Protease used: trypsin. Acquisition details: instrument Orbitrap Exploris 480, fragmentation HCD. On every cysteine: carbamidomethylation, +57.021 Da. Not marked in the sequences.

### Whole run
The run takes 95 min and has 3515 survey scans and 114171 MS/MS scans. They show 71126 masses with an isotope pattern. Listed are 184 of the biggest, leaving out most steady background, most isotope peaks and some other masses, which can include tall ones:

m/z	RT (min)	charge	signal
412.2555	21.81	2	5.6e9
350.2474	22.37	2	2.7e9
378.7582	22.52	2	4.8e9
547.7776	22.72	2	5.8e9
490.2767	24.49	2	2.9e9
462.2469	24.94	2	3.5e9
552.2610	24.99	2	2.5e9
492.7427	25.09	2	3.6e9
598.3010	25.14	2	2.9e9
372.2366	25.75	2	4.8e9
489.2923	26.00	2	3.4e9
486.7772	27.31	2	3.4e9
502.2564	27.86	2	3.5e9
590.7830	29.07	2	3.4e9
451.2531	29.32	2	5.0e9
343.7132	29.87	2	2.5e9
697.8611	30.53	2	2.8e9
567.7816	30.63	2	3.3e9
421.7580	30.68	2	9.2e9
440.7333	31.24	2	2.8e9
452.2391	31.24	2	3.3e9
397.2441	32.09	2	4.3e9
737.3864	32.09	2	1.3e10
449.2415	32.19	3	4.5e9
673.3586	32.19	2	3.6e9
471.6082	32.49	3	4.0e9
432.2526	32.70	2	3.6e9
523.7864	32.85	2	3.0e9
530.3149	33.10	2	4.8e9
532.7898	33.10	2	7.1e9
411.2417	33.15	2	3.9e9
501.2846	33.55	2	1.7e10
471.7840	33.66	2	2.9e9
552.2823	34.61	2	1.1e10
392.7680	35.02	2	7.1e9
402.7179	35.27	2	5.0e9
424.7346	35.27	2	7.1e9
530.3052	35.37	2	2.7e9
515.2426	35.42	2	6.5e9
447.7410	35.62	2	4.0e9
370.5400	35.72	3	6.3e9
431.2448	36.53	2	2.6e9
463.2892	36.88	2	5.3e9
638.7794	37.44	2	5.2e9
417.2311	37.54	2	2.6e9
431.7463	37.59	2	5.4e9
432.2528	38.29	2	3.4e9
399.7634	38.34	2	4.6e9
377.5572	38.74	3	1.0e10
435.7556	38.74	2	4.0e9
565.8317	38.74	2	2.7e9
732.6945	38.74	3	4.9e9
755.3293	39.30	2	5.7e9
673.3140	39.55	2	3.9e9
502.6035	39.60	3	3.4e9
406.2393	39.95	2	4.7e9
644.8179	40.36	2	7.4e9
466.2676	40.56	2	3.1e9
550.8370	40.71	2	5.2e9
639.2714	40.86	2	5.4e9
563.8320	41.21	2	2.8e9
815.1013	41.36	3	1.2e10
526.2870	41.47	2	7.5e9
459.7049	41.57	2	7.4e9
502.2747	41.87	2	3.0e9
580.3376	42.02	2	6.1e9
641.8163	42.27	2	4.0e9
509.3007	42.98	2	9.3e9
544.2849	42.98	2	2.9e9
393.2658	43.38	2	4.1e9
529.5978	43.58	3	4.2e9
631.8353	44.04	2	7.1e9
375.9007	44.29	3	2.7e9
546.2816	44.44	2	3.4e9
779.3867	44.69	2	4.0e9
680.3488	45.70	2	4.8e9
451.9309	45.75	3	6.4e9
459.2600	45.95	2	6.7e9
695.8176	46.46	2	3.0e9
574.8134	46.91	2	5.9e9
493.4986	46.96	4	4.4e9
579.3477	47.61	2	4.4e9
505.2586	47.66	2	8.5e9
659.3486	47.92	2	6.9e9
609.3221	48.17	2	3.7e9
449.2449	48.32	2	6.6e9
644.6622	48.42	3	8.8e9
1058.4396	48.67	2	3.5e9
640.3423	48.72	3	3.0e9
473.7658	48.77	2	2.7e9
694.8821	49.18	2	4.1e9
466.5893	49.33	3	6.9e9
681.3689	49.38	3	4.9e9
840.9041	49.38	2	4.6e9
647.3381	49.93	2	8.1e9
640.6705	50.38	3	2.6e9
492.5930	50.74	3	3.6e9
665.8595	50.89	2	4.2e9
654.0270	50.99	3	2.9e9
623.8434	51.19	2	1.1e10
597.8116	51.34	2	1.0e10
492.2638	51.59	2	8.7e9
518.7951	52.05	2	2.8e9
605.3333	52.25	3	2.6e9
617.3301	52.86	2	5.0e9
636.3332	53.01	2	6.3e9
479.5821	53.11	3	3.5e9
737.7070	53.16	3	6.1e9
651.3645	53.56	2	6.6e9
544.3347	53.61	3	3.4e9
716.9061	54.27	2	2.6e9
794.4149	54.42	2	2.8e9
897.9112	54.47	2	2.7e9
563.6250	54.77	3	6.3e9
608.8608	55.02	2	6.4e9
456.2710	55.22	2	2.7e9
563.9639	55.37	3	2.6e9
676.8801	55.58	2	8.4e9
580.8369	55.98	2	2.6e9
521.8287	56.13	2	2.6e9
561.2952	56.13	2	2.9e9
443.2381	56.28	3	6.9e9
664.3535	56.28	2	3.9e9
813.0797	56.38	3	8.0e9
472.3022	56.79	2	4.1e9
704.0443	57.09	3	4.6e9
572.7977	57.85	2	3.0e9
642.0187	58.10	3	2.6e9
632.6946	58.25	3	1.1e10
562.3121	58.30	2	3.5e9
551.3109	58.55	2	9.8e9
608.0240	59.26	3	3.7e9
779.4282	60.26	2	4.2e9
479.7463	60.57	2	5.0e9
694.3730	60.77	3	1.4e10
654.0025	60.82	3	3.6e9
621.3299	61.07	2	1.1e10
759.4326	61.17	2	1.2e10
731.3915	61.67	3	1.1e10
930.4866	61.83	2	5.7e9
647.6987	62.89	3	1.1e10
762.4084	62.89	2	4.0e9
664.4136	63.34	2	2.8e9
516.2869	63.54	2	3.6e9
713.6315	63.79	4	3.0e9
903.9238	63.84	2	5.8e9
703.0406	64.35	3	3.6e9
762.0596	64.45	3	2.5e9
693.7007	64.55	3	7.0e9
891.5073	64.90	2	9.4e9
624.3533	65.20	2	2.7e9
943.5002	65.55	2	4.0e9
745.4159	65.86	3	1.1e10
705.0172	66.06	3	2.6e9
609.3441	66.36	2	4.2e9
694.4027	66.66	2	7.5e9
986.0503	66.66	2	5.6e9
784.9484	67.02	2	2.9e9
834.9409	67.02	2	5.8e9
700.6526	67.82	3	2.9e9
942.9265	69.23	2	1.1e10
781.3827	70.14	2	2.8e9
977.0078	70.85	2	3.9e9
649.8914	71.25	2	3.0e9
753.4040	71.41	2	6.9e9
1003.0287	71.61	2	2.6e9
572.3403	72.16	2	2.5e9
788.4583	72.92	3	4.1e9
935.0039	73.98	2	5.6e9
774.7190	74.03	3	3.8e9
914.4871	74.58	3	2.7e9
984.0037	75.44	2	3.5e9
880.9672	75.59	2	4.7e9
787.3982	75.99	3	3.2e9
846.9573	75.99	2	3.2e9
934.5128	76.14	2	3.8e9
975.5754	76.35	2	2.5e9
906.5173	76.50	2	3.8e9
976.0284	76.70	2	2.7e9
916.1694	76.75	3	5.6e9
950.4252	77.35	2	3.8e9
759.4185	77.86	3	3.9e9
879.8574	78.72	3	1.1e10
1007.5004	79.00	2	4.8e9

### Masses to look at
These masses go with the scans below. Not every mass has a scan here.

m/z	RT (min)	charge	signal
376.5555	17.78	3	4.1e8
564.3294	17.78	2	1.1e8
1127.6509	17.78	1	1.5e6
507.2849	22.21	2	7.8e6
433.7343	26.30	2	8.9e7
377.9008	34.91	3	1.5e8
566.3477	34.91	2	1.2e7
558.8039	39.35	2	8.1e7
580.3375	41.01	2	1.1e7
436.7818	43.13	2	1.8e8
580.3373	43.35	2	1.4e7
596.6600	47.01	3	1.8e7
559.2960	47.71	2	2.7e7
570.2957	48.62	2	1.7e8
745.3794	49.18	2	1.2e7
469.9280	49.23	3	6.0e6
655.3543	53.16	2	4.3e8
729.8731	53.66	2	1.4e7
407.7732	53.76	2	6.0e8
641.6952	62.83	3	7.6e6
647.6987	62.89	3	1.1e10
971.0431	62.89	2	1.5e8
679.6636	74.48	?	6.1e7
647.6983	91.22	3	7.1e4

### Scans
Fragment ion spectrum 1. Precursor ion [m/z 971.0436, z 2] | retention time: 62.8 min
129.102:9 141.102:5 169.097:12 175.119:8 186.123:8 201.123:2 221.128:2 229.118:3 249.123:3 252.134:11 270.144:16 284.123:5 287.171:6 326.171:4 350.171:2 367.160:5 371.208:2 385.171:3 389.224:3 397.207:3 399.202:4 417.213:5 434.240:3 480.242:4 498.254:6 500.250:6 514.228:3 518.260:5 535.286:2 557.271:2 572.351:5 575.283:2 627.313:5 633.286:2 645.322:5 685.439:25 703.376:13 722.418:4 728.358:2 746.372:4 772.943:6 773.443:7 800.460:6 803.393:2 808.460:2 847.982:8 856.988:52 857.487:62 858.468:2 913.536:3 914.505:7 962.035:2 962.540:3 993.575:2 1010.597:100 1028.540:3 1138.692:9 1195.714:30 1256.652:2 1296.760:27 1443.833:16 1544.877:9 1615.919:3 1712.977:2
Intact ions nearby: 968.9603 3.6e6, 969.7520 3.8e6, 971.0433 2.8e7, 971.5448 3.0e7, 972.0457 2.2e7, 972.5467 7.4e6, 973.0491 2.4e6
Annotated peaks: 175.119 (y(1)) | 572.351 (y(6)) | 685.439 (y(7)) | 800.460 (y(8)) | 1010.597 (y(10)) | 1138.692 (y(11)) | 1195.714 (y(12)) | 1296.760 (y(13)) | 1443.833 (y(14)) | 722.418 (y(14)^2) | 1544.877 (y(15)) | 772.943 (y(15)^2) | 1615.919 (y(16)) | 808.460 (y(16)^2) | 1712.977 (y(17)) | 856.988 (y(17)^2) | 914.505 (y(18)^2) | 229.118 (b(2)) | 326.171 (b(3)) | 397.207 (b(4)) | 498.254 (b(5)) | 645.322 (b(6)) | 746.372 (b(7)) | 803.393 (b(8)) | 1028.540 (b(10)) | 1256.652 (b(12)) | 993.575 (y(10)-NH3) | 847.982 (y(17)-H2O^2) | 480.242 (b(5)-H2O) | 627.313 (b(6)-H2O) | 728.358 (b(7)-H2O) | 201.123 (a(2)) | 962.035 (prec-H2O^2) | 141.102 (PA-CO internal) | 169.097 (PA internal) | 186.123 (GK internal) | 221.128 (TF-CO internal) | 249.123 (TF internal) | 252.134 (PAT-H2O internal) | 270.144 (PAT internal) | 284.123 (DPA internal) | 287.171 (TGK internal) | 350.171 (TFT internal) | 385.171 (DPAT internal) | 417.213 (PATF internal) | 434.240 (FTGK internal) | 518.260 (PATFT internal) | 575.283 (PATFTG internal) | 773.443 (y(15)^2 13C) | 857.487 (y(17)^2 13C) | 962.540 (prec-H2O^2 13C)
Possible sequences:
1. IDPATFTGKPIDLGGLAVR [0.99]

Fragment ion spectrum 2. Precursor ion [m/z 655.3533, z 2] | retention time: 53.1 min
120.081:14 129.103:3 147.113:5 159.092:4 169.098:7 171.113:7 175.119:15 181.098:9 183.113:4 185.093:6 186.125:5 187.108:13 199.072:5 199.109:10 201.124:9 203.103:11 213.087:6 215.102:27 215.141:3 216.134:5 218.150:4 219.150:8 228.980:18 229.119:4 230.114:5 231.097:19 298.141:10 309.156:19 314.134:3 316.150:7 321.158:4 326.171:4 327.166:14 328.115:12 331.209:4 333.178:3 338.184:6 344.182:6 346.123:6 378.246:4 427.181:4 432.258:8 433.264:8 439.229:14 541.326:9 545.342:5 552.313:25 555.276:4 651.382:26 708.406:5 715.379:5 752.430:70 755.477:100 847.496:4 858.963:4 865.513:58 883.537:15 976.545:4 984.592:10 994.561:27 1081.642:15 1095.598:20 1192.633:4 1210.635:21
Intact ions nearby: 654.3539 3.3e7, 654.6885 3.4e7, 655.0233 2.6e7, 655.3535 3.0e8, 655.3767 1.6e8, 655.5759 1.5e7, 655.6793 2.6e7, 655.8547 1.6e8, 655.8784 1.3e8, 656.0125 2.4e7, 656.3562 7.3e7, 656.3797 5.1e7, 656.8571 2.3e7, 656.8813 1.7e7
Annotated peaks: 175.119 (y(1)) | 338.184 (y(2)) | 439.229 (y(3)) | 552.313 (y(4)) | 651.382 (y(5)) | 752.430 (y(6)) | 865.513 (y(7)) | 433.264 (y(7)^2) | 994.561 (y(8)) | 1095.598 (y(9)) | 1210.635 (y(10)) | 215.102 (b(2)) | 316.150 (b(3)) | 321.158 (y(2)-NH3) | 847.496 (y(7)-H2O) | 976.545 (y(8)-H2O) | 1192.633 (y(10)-H2O) | 298.141 (b(3)-H2O) | 427.181 (b(4)-H2O) | 187.108 (a(2)) | 183.113 (TV-H2O internal) | 201.124 (TV internal) | 203.103 (TE-CO internal) | 213.087 (TE-H2O internal) | 215.141 (LT internal) | 231.097 (TE internal) | 326.171 (TEL-H2O internal) | 328.115 (DTE-H2O internal) | 344.182 (TEL internal) | 346.123 (DTE internal)
Possible sequences:
1. VDTELTVLTYR [0.99]

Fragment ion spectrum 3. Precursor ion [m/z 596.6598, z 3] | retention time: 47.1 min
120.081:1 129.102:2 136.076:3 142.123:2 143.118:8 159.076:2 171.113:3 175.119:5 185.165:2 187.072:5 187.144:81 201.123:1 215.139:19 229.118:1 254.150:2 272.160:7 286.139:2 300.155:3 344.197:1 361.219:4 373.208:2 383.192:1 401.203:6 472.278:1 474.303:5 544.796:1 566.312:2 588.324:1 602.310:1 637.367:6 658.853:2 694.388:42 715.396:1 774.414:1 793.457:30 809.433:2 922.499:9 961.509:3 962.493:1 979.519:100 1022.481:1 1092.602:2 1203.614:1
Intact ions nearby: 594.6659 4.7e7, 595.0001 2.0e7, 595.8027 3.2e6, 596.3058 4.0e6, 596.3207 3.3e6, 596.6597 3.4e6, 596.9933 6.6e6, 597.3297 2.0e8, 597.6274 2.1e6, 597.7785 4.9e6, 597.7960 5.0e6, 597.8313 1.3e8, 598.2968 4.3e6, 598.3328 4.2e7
Annotated peaks: 175.119 (y(1)) | 774.414 (y(7)) | 544.796 (y(9)^2) | 1203.614 (y(10)) | 602.310 (y(10)^2) | 658.853 (y(11)^2) | 715.396 (y(12)^2) | 809.433 (y(14)^2) | 171.113 (b(2)) | 472.278 (b(5)) | 143.118 (a(2))
Possible sequences:
1. GLSTLIDWKDKDAIGR [0.85]
Probable co-eluting peptide: TLGEVGYLSVR (2+), giving 215.139 (b(2)) | 272.160 (b(3)) | 361.219 (y(3)) | 401.203 (b(4)) | 474.303 (y(4)) | 637.367 (y(5)) | 694.388 (y(6)) | 793.457 (y(7)) | 922.499 (y(8)) | 979.519 (y(9)) | 1092.602 (y(10))

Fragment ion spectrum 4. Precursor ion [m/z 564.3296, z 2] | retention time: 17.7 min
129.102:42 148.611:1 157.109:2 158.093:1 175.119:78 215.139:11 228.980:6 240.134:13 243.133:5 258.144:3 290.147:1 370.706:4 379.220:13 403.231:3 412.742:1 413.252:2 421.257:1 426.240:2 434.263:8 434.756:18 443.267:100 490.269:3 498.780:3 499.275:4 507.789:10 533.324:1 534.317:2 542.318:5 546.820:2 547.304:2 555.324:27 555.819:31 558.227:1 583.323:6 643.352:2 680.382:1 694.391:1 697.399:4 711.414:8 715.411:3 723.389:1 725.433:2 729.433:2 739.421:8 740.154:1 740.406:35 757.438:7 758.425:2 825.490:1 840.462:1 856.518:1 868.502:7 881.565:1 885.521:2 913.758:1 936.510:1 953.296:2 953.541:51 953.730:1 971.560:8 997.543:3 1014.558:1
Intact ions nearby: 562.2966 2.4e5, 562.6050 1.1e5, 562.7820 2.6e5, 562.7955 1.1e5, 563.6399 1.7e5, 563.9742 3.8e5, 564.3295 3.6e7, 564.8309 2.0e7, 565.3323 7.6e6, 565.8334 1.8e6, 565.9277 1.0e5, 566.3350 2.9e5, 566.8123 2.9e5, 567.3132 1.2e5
Annotated peaks: 175.119 (y(1)) | 290.147 (y(2)) | 403.231 (y(3)) | 757.438 (y(6)) | 379.220 (y(6)^2) | 885.521 (y(7)) | 443.267 (y(7)^2) | 1014.558 (y(8)) | 507.789 (y(8)^2) | 243.133 (b(2)) | 725.433 (b(6)) | 953.541 (b(8)) | 157.109 (y(1)-H2O) | 158.093 (y(1)-NH3) | 643.352 (y(5)-NH3) | 739.421 (y(6)-H2O) | 740.406 (y(6)-NH3) | 370.706 (y(6)-NH3^2) | 868.502 (y(7)-NH3) | 434.263 (y(7)-H2O^2) | 434.756 (y(7)-NH3^2) | 997.543 (y(8)-NH3) | 498.780 (y(8)-H2O^2) | 499.275 (y(8)-NH3^2) | 936.510 (b(8)-NH3) | 215.139 (a(2)) | 555.324 (prec-H2O^2) | 555.819 (prec-NH3^2) | 240.134 (EK-H2O internal) | 258.144 (EK internal) | 583.323 (PTRLD internal)
Possible sequences:
1. IEKPTRLDR [0.99]

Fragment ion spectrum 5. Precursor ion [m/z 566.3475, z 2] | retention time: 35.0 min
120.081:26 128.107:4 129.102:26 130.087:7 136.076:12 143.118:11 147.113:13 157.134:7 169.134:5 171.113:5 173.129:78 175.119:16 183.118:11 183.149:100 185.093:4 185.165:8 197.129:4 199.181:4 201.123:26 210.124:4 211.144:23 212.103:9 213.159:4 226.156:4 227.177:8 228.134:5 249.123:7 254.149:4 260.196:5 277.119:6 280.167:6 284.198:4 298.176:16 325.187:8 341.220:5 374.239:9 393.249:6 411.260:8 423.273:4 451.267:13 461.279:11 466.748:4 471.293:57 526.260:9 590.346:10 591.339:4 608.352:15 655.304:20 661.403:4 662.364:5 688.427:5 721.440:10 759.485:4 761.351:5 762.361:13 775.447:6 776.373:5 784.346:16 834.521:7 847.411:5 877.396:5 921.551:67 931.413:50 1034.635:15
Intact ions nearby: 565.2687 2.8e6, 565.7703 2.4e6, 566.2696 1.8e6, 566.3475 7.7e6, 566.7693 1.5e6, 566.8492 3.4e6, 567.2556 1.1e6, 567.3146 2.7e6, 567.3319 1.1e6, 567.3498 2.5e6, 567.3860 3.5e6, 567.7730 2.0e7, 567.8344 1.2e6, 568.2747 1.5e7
Annotated peaks: 147.113 (y(1)) | 260.196 (y(2)) | 374.239 (y(3)) | 471.293 (y(4)) | 608.352 (y(5)) | 721.440 (y(6)) | 834.521 (y(7)) | 921.551 (y(8)) | 461.279 (y(8)^2) | 1034.635 (y(9)) | 211.144 (b(2)) | 298.176 (b(3)) | 411.260 (b(4)) | 661.403 (b(6)) | 129.102 (y(1)-H2O) | 130.087 (y(1)-NH3) | 280.167 (b(3)-H2O) | 393.249 (b(4)-H2O) | 183.149 (a(2)) | 173.129 (IS-CO internal) | 199.181 (LI-CO internal) | 201.123 (IS internal) | 212.103 (PN internal) | 227.177 (LI internal) | 228.134 (NL internal) | 325.187 (PNL internal) | 451.267 (SLIH internal)
Possible sequences:
1. PISLIHPNLK [0.99]

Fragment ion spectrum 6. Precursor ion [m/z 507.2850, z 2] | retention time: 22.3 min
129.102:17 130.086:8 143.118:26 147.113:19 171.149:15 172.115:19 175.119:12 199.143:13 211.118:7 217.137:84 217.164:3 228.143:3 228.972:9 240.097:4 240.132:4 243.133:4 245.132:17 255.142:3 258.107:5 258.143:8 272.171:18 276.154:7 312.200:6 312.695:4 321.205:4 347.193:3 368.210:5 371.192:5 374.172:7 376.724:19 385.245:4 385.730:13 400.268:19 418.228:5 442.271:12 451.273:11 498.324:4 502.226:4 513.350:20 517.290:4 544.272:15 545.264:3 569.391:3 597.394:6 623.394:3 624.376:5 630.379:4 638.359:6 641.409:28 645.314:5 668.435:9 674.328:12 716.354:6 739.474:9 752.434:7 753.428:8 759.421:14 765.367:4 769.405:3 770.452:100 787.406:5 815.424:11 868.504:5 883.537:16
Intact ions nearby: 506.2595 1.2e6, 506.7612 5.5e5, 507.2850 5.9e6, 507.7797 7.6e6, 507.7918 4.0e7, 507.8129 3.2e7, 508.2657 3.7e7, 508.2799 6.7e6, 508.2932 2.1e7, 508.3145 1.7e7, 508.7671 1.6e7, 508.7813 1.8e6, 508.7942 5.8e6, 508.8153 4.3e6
Annotated peaks: 147.113 (y(1)) | 276.154 (y(2)) | 544.272 (y(5)) | 645.314 (y(6)) | 716.354 (y(7)) | 815.424 (y(8)) | 199.143 (b(2)) | 624.376 (b(7)) | 129.102 (y(1)-H2O) | 130.086 (y(1)-NH3) | 258.143 (y(2)-H2O) | 171.149 (a(2))
Possible sequences:
1. VVVATPGNEK [0.99]

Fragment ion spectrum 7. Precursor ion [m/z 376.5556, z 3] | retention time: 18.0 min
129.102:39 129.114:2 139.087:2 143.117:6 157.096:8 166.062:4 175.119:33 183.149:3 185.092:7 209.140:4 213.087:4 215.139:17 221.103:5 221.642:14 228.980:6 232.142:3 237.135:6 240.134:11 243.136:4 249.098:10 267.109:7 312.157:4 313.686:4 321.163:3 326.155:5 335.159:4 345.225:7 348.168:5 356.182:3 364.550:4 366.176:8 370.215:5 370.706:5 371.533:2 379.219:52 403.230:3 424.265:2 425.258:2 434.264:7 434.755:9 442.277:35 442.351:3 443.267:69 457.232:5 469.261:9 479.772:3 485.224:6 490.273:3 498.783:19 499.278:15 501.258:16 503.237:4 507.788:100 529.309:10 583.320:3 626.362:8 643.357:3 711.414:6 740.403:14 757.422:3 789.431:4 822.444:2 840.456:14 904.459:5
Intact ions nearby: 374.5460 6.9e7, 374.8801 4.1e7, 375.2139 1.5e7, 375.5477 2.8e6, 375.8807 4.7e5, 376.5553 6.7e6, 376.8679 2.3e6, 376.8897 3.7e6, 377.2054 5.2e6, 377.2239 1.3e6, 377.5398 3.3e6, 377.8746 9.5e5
The same neutral mass as scan 4, in a different charge state and at about the same time. Recurring here: scan 4's b(2), y(1), y(3), y(6)^2, y(7)^2 and y(8)^2.
Annotated peaks: 175.119 (y(1)) | 403.230 (y(3)) | 379.219 (y(6)^2) | 443.267 (y(7)^2) | 507.788 (y(8)^2) | 243.136 (b(2)) | 643.357 (y(5)-NH3) | 740.403 (y(6)-NH3) | 370.215 (y(6)-H2O^2) | 370.706 (y(6)-NH3^2) | 434.264 (y(7)-H2O^2) | 434.755 (y(7)-NH3^2) | 498.783 (y(8)-H2O^2) | 499.278 (y(8)-NH3^2) | 215.139 (a(2)) | 583.320 (PTRLD internal) | 129.114 (Imm-R)
Possible sequences:
1. IEKPTRLDR [0.99]

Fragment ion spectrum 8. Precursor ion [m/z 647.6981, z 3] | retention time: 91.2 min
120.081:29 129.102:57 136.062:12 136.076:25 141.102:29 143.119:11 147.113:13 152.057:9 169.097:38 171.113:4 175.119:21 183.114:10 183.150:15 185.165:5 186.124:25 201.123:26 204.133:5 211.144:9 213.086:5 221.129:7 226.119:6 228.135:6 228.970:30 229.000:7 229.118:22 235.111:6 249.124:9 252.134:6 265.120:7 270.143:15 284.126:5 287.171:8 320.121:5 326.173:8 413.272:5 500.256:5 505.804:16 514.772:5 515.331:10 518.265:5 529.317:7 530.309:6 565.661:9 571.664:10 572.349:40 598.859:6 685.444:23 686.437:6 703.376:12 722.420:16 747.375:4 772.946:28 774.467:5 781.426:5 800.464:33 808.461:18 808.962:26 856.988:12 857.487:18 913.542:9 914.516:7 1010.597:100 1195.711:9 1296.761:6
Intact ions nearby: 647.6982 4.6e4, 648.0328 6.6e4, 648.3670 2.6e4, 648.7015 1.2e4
The same neutral mass as scan 1, in a different charge state, but 28 min later. Recurring here: that scan's y(10), y(12), y(13), y(14)^2, y(15)^2, y(16)^2, y(17)^2 and y(18)^2.
Annotated peaks: 175.119 (y(1)) | 515.331 (y(5)) | 572.349 (y(6)) | 685.444 (y(7)) | 800.464 (y(8)) | 913.542 (y(9)) | 1010.597 (y(10)) | 505.804 (y(10)^2) | 1195.711 (y(12)) | 1296.761 (y(13)) | 722.420 (y(14)^2) | 772.946 (y(15)^2) | 808.461 (y(16)^2) | 856.988 (y(17)^2) | 571.664 (y(17)^3) | 914.516 (y(18)^2) | 229.118 (b(2)) | 326.173 (b(3)) | 514.772 (b(10)^2) | 201.123 (a(2)) | 141.102 (PA-CO internal) | 143.119 (LG-CO internal) | 169.097 (PA internal) | 171.113 (LG internal) | 183.150 (PI-CO internal) | 186.124 (GK internal) | 211.144 (PI internal) | 213.086 (DP internal) | 221.129 (TF-CO internal) | 228.135 (LGG internal) | 249.124 (TF internal) | 252.134 (PAT-H2O internal) | 270.143 (PAT internal) | 284.126 (DPA internal) | 287.171 (TGK internal) | 120.081 (Imm-F) | 808.962 (y(16)^2 13C) | 857.487 (y(17)^2 13C)
Possible sequences:
1. IDPATFTGKPIDLGGLAVR [0.99]

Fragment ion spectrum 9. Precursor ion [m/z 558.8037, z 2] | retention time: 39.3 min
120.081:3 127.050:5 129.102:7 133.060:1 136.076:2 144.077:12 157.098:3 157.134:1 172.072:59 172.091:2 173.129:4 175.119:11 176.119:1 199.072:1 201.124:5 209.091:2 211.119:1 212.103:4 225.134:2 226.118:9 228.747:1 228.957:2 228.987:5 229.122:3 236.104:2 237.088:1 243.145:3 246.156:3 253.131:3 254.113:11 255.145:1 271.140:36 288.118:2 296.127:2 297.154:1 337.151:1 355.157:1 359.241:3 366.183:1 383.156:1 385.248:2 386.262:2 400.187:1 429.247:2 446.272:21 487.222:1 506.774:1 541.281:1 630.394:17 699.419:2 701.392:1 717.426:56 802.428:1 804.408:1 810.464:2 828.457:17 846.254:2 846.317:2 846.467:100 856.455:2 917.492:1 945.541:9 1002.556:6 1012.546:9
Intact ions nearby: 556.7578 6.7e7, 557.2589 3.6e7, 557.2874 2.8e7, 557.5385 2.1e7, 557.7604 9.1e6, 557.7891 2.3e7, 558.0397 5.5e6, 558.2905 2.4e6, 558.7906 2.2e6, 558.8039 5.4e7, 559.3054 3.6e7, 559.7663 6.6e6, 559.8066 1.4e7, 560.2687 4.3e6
Annotated peaks: 175.119 (y(1)) | 246.156 (y(2)) | 359.241 (y(3)) | 446.272 (y(4)) | 630.394 (y(6)) | 717.426 (y(7)) | 846.467 (y(8)) | 945.541 (y(9)) | 1002.556 (y(10)) | 172.072 (b(2)) | 271.140 (b(3)) | 400.187 (b(4)) | 429.247 (y(4)-NH3) | 699.419 (y(7)-H2O) | 828.457 (y(8)-H2O) | 253.131 (b(3)-H2O) | 254.113 (b(3)-NH3) | 383.156 (b(4)-NH3) | 144.077 (a(2)) | 243.145 (a(3)) | 129.102 (GV-CO internal) | 157.098 (GV internal) | 173.129 (IS-CO internal) | 201.124 (IS internal) | 288.118 (ESA internal) | 385.248 (AISL internal)
Possible sequences:
1. NGVESAISLAR [0.99]

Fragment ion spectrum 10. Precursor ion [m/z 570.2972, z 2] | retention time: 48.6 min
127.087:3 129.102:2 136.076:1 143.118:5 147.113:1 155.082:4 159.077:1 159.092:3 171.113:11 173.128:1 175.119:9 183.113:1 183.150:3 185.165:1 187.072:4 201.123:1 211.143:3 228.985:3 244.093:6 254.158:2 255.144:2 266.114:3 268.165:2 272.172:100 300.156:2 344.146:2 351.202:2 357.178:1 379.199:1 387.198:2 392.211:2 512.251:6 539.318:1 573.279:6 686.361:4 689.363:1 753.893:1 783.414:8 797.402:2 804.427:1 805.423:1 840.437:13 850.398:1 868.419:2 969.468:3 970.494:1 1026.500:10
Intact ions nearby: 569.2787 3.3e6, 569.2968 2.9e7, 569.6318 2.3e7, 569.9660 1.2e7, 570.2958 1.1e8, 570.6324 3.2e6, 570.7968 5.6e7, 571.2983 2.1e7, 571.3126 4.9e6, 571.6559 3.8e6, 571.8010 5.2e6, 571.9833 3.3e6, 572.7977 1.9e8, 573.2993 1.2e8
Annotated peaks: 175.119 (y(1)) | 272.172 (y(2)) | 387.198 (y(3)) | 573.279 (y(4)) | 686.361 (y(5)) | 783.414 (y(6)) | 392.211 (y(6)^2) | 840.437 (y(7)) | 1026.500 (y(9)) | 171.113 (b(2)) | 300.156 (b(3)) | 357.178 (b(4)) | 868.419 (b(8)) | 255.144 (y(2)-NH3) | 143.118 (a(2)) | 127.087 (GP-CO internal) | 155.082 (GP internal) | 159.077 (GE-CO internal) | 183.150 (PL-CO internal) | 187.072 (GE internal) | 211.143 (PL internal) | 244.093 (GEG internal) | 268.165 (GPL internal) | 512.251 (PLWD internal) | 159.092 (Imm-W)
Possible sequences:
1. LGEGPLWDPR [0.99]

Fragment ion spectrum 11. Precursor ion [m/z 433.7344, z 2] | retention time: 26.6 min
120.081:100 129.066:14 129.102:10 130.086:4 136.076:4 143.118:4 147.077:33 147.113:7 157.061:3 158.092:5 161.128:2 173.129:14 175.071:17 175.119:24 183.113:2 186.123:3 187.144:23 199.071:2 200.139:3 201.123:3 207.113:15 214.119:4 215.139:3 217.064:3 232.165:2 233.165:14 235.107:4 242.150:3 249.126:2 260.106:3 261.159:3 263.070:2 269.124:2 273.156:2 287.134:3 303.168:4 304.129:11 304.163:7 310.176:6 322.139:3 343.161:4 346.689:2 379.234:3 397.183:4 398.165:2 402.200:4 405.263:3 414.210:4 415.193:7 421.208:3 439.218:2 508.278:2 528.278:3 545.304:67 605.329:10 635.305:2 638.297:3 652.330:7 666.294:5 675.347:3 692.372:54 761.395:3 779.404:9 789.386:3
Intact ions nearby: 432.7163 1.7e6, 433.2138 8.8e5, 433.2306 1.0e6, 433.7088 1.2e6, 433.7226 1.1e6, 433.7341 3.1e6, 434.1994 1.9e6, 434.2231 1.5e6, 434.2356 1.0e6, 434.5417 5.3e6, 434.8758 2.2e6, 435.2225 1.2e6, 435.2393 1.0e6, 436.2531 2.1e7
Annotated peaks: 147.113 (y(1)) | 310.176 (y(2)) | 439.218 (y(3)) | 652.330 (y(5)) | 215.139 (b(2)) | 129.102 (y(1)-H2O) | 130.086 (y(1)-NH3) | 421.208 (y(3)-H2O) | 635.305 (y(5)-NH3) | 187.144 (a(2)) | 136.076 (Imm-Y)
Possible sequences:
1. TLNVEYK [0.40]

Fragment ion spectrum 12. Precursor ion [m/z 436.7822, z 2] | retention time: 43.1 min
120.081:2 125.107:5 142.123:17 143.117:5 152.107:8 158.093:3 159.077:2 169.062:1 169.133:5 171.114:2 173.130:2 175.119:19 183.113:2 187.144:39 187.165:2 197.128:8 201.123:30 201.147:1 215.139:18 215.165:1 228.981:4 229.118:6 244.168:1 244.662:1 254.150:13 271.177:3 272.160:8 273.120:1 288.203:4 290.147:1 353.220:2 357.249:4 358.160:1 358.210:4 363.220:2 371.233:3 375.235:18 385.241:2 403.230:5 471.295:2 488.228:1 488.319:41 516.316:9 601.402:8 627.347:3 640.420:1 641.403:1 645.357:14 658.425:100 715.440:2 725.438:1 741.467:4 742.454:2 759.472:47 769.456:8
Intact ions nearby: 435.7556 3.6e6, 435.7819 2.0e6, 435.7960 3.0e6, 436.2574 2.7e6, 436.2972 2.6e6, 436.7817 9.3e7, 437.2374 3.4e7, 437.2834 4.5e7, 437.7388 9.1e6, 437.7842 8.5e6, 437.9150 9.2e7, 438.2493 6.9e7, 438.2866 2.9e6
Annotated peaks: 175.119 (y(1)) | 288.203 (y(2)) | 375.235 (y(3)) | 488.319 (y(4)) | 244.662 (y(4)^2) | 601.402 (y(5)) | 658.425 (y(6)) | 759.472 (y(7)) | 215.139 (b(2)) | 272.160 (b(3)) | 385.241 (b(4)) | 158.093 (y(1)-NH3) | 271.177 (y(2)-NH3) | 358.210 (y(3)-NH3) | 471.295 (y(4)-NH3) | 640.420 (y(6)-H2O) | 641.403 (y(6)-NH3) | 741.467 (y(7)-H2O) | 371.233 (y(7)-H2O^2) | 197.128 (b(2)-H2O) | 254.150 (b(3)-H2O) | 187.144 (a(2)) | 244.168 (a(3)) | 357.249 (a(4)) | 143.117 (GI-CO internal) | 159.077 (TG internal) | 171.114 (GI internal) | 173.130 (IS-CO internal) | 183.113 (IS-H2O internal) | 201.123 (IS internal)
Possible sequences:
1. LTGIISIR [0.99]

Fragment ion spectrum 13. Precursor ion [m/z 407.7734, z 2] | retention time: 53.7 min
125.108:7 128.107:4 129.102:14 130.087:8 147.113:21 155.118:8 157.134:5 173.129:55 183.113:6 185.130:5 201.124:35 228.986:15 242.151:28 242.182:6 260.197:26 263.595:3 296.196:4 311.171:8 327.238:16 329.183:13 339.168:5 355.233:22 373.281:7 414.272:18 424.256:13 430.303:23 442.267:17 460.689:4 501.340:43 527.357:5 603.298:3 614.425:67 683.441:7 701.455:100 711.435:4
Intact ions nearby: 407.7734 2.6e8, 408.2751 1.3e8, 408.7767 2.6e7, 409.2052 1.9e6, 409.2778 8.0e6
Annotated peaks: 147.113 (y(1)) | 260.197 (y(2)) | 373.281 (y(3)) | 430.303 (y(4)) | 501.340 (y(5)) | 614.425 (y(6)) | 701.455 (y(7)) | 201.124 (b(2)) | 442.267 (b(5)) | 129.102 (y(1)-H2O) | 130.087 (y(1)-NH3) | 683.441 (y(7)-H2O) | 183.113 (b(2)-H2O) | 296.196 (b(3)-H2O) | 424.256 (b(5)-H2O) | 173.129 (a(2)) | 414.272 (a(5)) | 157.134 (LA-CO internal) | 185.130 (LA internal) | 242.151 (LAG internal) | 329.183 (SLAG internal) | 355.233 (LAGL internal)
Possible sequences:
1. LSLAGLIK [0.99]

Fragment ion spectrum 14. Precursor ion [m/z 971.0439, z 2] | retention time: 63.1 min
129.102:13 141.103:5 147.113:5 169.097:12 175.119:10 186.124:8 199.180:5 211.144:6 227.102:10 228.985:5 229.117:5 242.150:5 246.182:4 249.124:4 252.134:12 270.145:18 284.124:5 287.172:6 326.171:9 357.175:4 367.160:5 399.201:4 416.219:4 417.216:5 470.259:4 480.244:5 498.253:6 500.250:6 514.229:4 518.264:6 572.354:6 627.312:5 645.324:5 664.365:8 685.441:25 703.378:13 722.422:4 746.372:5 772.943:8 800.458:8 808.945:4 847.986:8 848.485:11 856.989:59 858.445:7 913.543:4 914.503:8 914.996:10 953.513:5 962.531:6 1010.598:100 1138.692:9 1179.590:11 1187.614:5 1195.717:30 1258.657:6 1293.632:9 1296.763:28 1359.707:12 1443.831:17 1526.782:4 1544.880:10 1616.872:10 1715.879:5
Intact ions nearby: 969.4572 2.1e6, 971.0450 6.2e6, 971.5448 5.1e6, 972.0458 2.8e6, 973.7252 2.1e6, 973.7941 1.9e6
Same precursor as scan 1 and at about the same time. Recurring here: scan 1's y(12), y(13), y(14), y(14)^2, y(15), y(15)^2, y(17)^2 and y(18)^2.
Annotated peaks: 175.119 (y(1)) | 572.354 (y(6)) | 685.441 (y(7)) | 800.458 (y(8)) | 913.543 (y(9)) | 1010.598 (y(10)) | 1138.692 (y(11)) | 1195.717 (y(12)) | 1296.763 (y(13)) | 1443.831 (y(14)) | 722.422 (y(14)^2) | 1544.880 (y(15)) | 772.943 (y(15)^2) | 856.989 (y(17)^2) | 914.503 (y(18)^2) | 229.117 (b(2)) | 326.171 (b(3)) | 498.253 (b(5)) | 645.324 (b(6)) | 746.372 (b(7)) | 847.986 (y(17)-H2O^2) | 480.244 (b(5)-H2O) | 627.312 (b(6)-H2O) | 470.259 (a(5)) | 962.531 (prec-NH3^2) | 141.103 (PA-CO internal) | 169.097 (PA internal) | 186.124 (GK internal) | 211.144 (PI internal) | 242.150 (GLA internal) | 249.124 (TF internal) | 252.134 (PAT-H2O internal) | 270.145 (PAT internal) | 284.124 (DPA internal) | 287.172 (TGK internal) | 417.216 (PATF internal) | 518.264 (PATFT internal) | 848.485 (y(17)-H2O^2 13C)
Possible sequences:
1. IDPATFTGKPIDLGGLAVR [0.99]

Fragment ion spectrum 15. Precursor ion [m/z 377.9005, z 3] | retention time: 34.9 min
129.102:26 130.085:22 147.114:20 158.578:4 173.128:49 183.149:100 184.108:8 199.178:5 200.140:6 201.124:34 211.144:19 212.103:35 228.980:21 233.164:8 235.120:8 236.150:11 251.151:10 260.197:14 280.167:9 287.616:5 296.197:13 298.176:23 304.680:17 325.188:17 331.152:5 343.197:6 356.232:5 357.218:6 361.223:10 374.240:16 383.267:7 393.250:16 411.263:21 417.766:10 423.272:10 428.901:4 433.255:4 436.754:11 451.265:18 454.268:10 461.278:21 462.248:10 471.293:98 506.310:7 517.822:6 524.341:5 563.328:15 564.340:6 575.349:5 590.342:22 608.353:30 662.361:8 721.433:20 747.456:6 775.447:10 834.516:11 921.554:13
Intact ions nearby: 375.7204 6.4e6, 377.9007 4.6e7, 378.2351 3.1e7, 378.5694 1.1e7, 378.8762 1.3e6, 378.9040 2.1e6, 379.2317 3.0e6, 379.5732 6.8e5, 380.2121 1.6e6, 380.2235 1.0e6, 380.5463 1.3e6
Same neutral mass as scan 5, at another charge and at about the same time. Shared peaks include that scan's y(2), y(3), y(4), y(5), y(6), y(7), y(8) and y(8)^2.
Annotated peaks: 147.114 (y(1)) | 260.197 (y(2)) | 374.240 (y(3)) | 471.293 (y(4)) | 236.150 (y(4)^2) | 608.353 (y(5)) | 304.680 (y(5)^2) | 721.433 (y(6)) | 361.223 (y(6)^2) | 834.516 (y(7)) | 417.766 (y(7)^2) | 921.554 (y(8)) | 461.278 (y(8)^2) | 517.822 (y(9)^2) | 211.144 (b(2)) | 298.176 (b(3)) | 411.263 (b(4)) | 524.341 (b(5)) | 436.754 (b(8)^2) | 129.102 (y(1)-H2O) | 130.085 (y(1)-NH3) | 356.232 (y(3)-H2O) | 357.218 (y(3)-NH3) | 454.268 (y(4)-NH3) | 280.167 (b(3)-H2O) | 393.250 (b(4)-H2O) | 183.149 (a(2)) | 383.267 (a(4)) | 173.128 (IS-CO internal) | 184.108 (PN-CO internal) | 201.124 (IS internal) | 212.103 (PN internal) | 235.120 (HP internal) | 251.151 (IH internal) | 325.188 (PNL internal) | 451.265 (SLIH internal) | 462.248 (IHPN internal)
Possible sequences:
1. PISLIHPNLK [0.99]

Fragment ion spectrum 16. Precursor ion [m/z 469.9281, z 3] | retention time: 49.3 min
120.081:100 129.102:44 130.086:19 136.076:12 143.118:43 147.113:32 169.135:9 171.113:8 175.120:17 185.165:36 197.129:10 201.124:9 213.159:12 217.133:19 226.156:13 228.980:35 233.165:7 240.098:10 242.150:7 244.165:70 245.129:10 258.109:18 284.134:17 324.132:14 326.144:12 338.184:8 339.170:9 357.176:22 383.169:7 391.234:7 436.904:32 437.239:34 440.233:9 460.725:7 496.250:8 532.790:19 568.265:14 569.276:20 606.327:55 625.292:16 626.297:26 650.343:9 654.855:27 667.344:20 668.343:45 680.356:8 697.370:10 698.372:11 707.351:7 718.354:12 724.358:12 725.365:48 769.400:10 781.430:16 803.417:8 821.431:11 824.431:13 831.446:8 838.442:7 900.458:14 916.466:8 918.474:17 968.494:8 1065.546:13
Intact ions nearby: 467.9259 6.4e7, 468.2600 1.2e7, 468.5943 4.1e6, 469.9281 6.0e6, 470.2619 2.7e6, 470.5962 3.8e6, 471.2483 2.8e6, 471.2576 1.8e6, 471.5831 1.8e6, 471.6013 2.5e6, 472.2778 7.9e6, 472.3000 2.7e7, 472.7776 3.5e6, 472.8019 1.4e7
Annotated peaks: 147.113 (y(1)) | 244.165 (y(2)) | 391.234 (y(3)) | 532.790 (y(9)^2) | 606.327 (y(10)^2) | 654.855 (y(11)^2) | 436.904 (y(11)^3) | 197.129 (b(2)) | 129.102 (y(1)-H2O) | 130.086 (y(1)-NH3) | 226.156 (y(2)-H2O) | 169.135 (a(2)) | 718.354 (PFMK[Methyl]AE internal) | 120.081 (Imm-F) | 437.239 (y(11)^3 13C)
Possible sequences:
1. VPFMK[Methyl]AEISFPK [0.55]
2. VPFMKAE[Methyl]ISFPK [0.15]

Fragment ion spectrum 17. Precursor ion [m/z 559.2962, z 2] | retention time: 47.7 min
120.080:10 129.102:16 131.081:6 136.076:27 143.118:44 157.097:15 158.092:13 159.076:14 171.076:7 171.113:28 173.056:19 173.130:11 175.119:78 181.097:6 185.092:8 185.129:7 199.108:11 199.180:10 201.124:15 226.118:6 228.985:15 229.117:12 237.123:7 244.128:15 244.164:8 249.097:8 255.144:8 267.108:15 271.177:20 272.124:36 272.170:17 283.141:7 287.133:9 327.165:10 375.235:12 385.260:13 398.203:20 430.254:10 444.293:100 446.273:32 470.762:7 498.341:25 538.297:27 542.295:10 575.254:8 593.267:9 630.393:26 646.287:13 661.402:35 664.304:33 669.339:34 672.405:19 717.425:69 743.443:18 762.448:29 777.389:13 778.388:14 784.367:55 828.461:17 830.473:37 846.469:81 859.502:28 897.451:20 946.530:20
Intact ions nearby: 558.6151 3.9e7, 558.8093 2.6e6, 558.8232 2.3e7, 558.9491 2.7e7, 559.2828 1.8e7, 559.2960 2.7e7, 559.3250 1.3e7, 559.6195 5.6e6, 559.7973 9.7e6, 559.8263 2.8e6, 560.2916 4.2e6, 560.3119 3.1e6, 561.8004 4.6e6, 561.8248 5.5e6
Against scan 9, the neutral mass is about 0.98 Da heavier. Recurring here: scan 9's y(1), y(4), y(6), y(7) and y(8). Moved by the same mass: scan 9's b(2) to 173.056, b(3) to 272.124.
Annotated peaks: 175.119 (y(1)) | 446.273 (y(4)) | 630.393 (y(6)) | 717.425 (y(7)) | 846.469 (y(8)) | 173.056 (b(2)) | 272.124 (b(3)) | 158.092 (y(1)-NH3) | 271.177 (y(5)-H2O^2) | 828.461 (y(8)-H2O) | 244.128 (a(3))
Possible sequences:
1. N[Deamidated]GVESAISLAR [0.95]

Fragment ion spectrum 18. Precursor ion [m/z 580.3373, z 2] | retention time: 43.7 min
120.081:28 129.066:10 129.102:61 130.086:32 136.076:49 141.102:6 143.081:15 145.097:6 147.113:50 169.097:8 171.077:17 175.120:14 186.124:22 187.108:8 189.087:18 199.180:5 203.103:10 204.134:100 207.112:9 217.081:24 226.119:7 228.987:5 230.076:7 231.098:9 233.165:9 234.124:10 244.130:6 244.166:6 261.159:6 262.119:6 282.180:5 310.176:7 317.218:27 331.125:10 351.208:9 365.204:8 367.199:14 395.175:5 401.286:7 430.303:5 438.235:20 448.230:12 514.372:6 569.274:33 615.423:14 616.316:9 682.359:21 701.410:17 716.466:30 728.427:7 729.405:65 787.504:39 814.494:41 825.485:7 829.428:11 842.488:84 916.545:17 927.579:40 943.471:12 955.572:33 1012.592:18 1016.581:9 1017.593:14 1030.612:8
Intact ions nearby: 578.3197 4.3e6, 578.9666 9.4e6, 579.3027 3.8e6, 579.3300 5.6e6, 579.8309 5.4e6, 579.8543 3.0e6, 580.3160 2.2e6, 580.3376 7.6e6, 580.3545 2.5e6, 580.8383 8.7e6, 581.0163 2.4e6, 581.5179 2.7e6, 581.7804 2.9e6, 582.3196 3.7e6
Annotated peaks: 175.120 (y(1)) | 401.286 (y(3)) | 514.372 (y(4)) | 615.423 (y(5)) | 716.466 (y(6)) | 787.504 (y(7)) | 916.545 (y(8)) | 1017.593 (y(9)) | 143.081 (b(2)) | 244.130 (b(3)) | 226.119 (b(3)-H2O)
Possible sequences:
1. AATEATTLILR [0.90]

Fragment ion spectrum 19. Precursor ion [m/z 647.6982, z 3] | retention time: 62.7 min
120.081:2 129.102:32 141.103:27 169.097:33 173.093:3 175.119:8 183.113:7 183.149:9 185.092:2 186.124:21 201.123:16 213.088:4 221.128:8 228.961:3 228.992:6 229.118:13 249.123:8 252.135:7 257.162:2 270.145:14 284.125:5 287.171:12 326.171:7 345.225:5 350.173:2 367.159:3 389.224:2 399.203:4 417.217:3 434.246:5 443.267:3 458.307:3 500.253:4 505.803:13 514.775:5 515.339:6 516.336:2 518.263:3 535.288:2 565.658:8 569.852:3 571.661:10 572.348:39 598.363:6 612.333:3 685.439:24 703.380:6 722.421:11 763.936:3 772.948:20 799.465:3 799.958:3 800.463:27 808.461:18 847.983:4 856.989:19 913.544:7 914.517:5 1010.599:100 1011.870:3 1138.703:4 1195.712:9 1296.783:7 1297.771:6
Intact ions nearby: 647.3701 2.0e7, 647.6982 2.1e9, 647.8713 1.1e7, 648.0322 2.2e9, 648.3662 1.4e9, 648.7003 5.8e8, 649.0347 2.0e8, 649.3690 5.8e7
The same neutral mass as scan 1, in a different charge state and at about the same time. Shared peaks include scan 1's y(8), y(10), y(11), y(12), y(14)^2, y(15)^2, y(16)^2 and y(17)^2.
Annotated peaks: 175.119 (y(1)) | 345.225 (y(3)) | 458.307 (y(4)) | 572.348 (y(6)) | 685.439 (y(7)) | 800.463 (y(8)) | 913.544 (y(9)) | 1010.599 (y(10)) | 505.803 (y(10)^2) | 1138.703 (y(11)) | 569.852 (y(11)^2) | 1195.712 (y(12)) | 598.363 (y(12)^2) | 722.421 (y(14)^2) | 772.948 (y(15)^2) | 808.461 (y(16)^2) | 856.989 (y(17)^2) | 571.661 (y(17)^3) | 229.118 (b(2)) | 326.171 (b(3)) | 514.775 (b(10)^2) | 257.162 (y(2)-NH3) | 763.936 (y(15)-H2O^2) | 799.465 (y(16)-H2O^2) | 799.958 (y(16)-NH3^2) | 847.983 (y(17)-H2O^2) | 201.123 (a(2)) | 141.103 (PA-CO internal) | 169.097 (PA internal) | 173.093 (AT internal) | 185.092 (DP-CO internal) | 186.124 (GK internal) | 213.088 (DP internal) | 221.128 (TF-CO internal) | 249.123 (TF internal) | 252.135 (PAT-H2O internal) | 270.145 (PAT internal) | 284.125 (DPA internal) | 287.171 (TGK internal) | 350.173 (TFT internal) | 417.217 (PATF internal) | 518.263 (PATFT internal) | 120.081 (Imm-F)
Possible sequences:
1. IDPATFTGKPIDLGGLAVR [0.99]

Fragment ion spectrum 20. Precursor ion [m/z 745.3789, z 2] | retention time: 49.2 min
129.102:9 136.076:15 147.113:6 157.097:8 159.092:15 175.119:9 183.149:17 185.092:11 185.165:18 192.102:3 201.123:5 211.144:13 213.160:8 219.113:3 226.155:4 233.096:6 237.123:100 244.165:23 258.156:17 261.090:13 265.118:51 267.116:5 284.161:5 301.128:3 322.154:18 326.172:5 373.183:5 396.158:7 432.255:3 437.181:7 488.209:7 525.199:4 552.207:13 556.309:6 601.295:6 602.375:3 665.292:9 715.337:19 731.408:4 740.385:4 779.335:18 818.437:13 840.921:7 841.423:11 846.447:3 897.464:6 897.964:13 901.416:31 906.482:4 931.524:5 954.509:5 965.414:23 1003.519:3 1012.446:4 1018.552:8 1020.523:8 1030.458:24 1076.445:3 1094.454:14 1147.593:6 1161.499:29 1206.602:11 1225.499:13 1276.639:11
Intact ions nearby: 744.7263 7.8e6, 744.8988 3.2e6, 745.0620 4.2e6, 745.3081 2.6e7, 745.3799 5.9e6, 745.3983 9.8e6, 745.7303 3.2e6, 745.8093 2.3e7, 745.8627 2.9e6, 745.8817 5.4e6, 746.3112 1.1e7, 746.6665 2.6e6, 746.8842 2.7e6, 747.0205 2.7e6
Annotated peaks: 147.113 (y(1)) | 906.482 (y(8)) | 1020.523 (y(9)) | 1206.602 (y(10)) | 185.092 (b(2)) | 284.161 (b(3)) | 129.102 (y(1)-H2O) | 157.097 (a(2)) | 159.092 (Imm-W)
Possible sequences:
1. SPVWNTSESILEK [0.80]

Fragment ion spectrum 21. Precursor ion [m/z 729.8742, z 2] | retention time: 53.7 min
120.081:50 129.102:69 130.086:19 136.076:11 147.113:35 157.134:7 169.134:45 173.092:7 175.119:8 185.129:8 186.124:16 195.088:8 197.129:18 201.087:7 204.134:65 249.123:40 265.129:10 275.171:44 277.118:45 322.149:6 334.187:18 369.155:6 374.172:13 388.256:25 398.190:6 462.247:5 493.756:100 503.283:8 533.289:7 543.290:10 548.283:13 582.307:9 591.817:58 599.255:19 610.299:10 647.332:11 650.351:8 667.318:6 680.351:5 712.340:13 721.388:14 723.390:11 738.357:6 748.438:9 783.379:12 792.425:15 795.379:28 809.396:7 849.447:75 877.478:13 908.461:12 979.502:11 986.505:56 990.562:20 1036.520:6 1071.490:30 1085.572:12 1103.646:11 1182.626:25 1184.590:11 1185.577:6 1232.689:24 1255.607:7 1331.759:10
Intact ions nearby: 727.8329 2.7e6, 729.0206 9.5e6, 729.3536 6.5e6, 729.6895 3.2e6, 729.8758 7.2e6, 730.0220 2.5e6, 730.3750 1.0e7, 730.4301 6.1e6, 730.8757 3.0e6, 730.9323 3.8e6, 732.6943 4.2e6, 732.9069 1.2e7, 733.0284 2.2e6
Annotated peaks: 147.113 (y(1)) | 204.134 (y(2)) | 275.171 (y(3)) | 388.256 (y(4)) | 503.283 (y(5)) | 650.351 (y(6)) | 721.388 (y(7)) | 792.425 (y(8)) | 849.447 (y(9)) | 986.505 (y(10)) | 493.756 (y(10)^2) | 1085.572 (y(11)) | 543.290 (y(11)^2) | 1182.626 (y(12)) | 591.817 (y(12)^2) | 277.118 (b(2)) | 374.172 (b(3)) | 610.299 (b(5)) | 667.318 (b(6)) | 738.357 (b(7)) | 809.396 (b(8)) | 1071.490 (b(10)) | 1255.607 (b(12)) | 129.102 (y(1)-H2O) | 130.086 (y(1)-NH3) | 186.124 (y(2)-H2O) | 647.332 (y(13)-H2O^2) | 249.123 (a(2)) | 582.307 (a(5)) | 157.134 (IA-CO internal) | 169.134 (PV-CO internal) | 185.129 (IA internal) | 195.088 (HG internal) | 197.129 (PV internal) | 334.187 (PVH internal) | 462.247 (PVHGA internal) | 120.081 (Imm-F)
Possible sequences:
1. FEPVHGAAFDIAGK [0.99]

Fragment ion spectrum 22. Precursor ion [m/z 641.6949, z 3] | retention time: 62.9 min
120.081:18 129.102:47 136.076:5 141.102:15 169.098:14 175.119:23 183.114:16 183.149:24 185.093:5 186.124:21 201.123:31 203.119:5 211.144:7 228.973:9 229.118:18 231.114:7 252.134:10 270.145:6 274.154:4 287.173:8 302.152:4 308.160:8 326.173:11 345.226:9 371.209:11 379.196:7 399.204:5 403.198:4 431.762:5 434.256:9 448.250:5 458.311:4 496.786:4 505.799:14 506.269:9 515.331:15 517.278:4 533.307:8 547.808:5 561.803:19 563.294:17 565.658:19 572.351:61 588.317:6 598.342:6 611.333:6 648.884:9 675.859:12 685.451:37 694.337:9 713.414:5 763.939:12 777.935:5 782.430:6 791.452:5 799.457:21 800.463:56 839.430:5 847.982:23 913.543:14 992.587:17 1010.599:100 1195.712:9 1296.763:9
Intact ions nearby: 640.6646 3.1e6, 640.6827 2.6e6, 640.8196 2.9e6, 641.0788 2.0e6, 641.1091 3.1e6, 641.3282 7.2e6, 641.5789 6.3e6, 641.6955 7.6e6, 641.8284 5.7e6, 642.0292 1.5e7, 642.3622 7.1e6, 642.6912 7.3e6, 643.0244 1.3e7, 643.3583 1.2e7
Compared with scan 8, the neutral mass is about 18.01 Da lighter. The peaks in common include scan 8's y(5), y(6), y(8), y(9), y(10), y(10)^2, y(12) and y(13). Shifted by that mass, divided by the ion's charge: scan 8's y(15)^2 to 763.939, y(16)^2 to 799.457, y(17)^2 to 847.982, y(17)^3 to 565.658.
Annotated peaks: 175.119 (y(1)) | 345.226 (y(3)) | 458.311 (y(4)) | 515.331 (y(5)) | 572.351 (y(6)) | 800.463 (y(8)) | 913.543 (y(9)) | 1010.599 (y(10)) | 505.799 (y(10)^2) | 1195.712 (y(12)) | 1296.763 (y(13)) | 648.884 (y(13)^2) | 763.939 (y(15)^2) | 799.457 (y(16)^2) | 533.307 (y(16)^3) | 847.982 (y(17)^2) | 565.658 (y(17)^3) | 229.118 (b(2)) | 326.173 (b(3)) | 992.587 (y(10)-H2O) | 713.414 (y(14)-H2O^2) | 308.160 (b(3)-H2O) | 379.196 (b(4)-H2O) | 201.123 (a(2)) | 141.102 (PA-CO internal) | 169.098 (PA internal) | 183.149 (PI-CO internal) | 186.124 (GK internal) | 203.119 (T[Dehydrated]F-CO internal) | 211.144 (PI internal) | 231.114 (T[Dehydrated]F internal) | 252.134 (PAT[Dehydrated] internal) | 287.173 (TGK internal) | 302.152 (AT[Dehydrated]F internal) | 399.204 (PAT[Dehydrated]F internal) | 403.198 (AT[Dehydrated]FT internal) | 120.081 (Imm-F)
Possible sequences:
1. IDPAT[Dehydrated]FTGKPIDLGGLAVR [0.65]
2. IDPATFT[Dehydrated]GKPIDLGGLAVR [0.05]

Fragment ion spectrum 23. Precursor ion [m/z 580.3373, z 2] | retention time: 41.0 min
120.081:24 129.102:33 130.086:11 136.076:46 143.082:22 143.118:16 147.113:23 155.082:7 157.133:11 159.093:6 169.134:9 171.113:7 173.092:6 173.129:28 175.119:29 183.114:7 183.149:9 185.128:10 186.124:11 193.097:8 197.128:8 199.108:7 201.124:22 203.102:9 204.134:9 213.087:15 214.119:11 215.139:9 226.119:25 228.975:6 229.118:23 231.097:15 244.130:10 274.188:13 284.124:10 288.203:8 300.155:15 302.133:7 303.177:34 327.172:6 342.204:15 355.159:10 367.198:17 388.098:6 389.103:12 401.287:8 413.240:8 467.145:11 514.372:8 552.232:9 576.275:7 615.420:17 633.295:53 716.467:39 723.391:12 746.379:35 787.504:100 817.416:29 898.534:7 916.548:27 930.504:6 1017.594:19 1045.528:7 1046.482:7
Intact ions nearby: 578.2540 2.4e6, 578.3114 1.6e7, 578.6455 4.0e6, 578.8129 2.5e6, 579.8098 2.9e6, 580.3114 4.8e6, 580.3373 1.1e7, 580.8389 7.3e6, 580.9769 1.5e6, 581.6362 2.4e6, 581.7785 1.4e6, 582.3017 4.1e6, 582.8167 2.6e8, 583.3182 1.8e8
The same precursor as scan 18, but 3 min earlier. Shared peaks include scan 18's y(1), y(3), y(4), y(5), y(6), y(7), y(8) and y(9).
Annotated peaks: 175.119 (y(1)) | 288.203 (y(2)) | 401.287 (y(3)) | 514.372 (y(4)) | 615.420 (y(5)) | 716.467 (y(6)) | 787.504 (y(7)) | 916.548 (y(8)) | 1017.594 (y(9)) | 143.082 (b(2)) | 244.130 (b(3)) | 898.534 (y(8)-H2O) | 226.119 (b(3)-H2O) | 355.159 (b(4)-H2O) | 284.124 (ATE-H2O internal) | 302.133 (ATE internal)
Possible sequences:
1. AATEATTLILR [0.99]

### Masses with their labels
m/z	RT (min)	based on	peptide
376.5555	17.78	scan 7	IEKPTRLDR
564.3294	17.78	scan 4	IEKPTRLDR
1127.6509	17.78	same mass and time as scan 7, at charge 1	IEKPTRLDR
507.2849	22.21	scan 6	VVVATPGNEK
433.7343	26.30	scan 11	TLNVEYK (only a guess)
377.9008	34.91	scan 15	PISLIHPNLK
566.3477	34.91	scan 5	PISLIHPNLK
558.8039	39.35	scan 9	NGVESAISLAR
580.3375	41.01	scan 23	AATEATTLILR
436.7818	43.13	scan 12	LTGIISIR
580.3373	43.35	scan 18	AATEATTLILR
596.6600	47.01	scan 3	GLSTLIDWKDKDAIGR
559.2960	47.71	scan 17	N[Deamidated]GVESAISLAR
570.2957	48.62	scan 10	LGEGPLWDPR
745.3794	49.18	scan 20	SPVWNTSESILEK (uncertain)
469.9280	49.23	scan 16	VPFMK[Methyl]AEISFPK (uncertain)
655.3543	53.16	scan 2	VDTELTVLTYR
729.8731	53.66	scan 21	FEPVHGAAFDIAGK
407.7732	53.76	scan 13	LSLAGLIK
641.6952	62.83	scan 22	IDPAT[Dehydrated]FTGKPIDLGGLAVR (uncertain)
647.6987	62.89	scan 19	IDPATFTGKPIDLGGLAVR
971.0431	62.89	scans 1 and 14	IDPATFTGKPIDLGGLAVR
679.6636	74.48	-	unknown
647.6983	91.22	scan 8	IDPATFTGKPIDLGGLAVR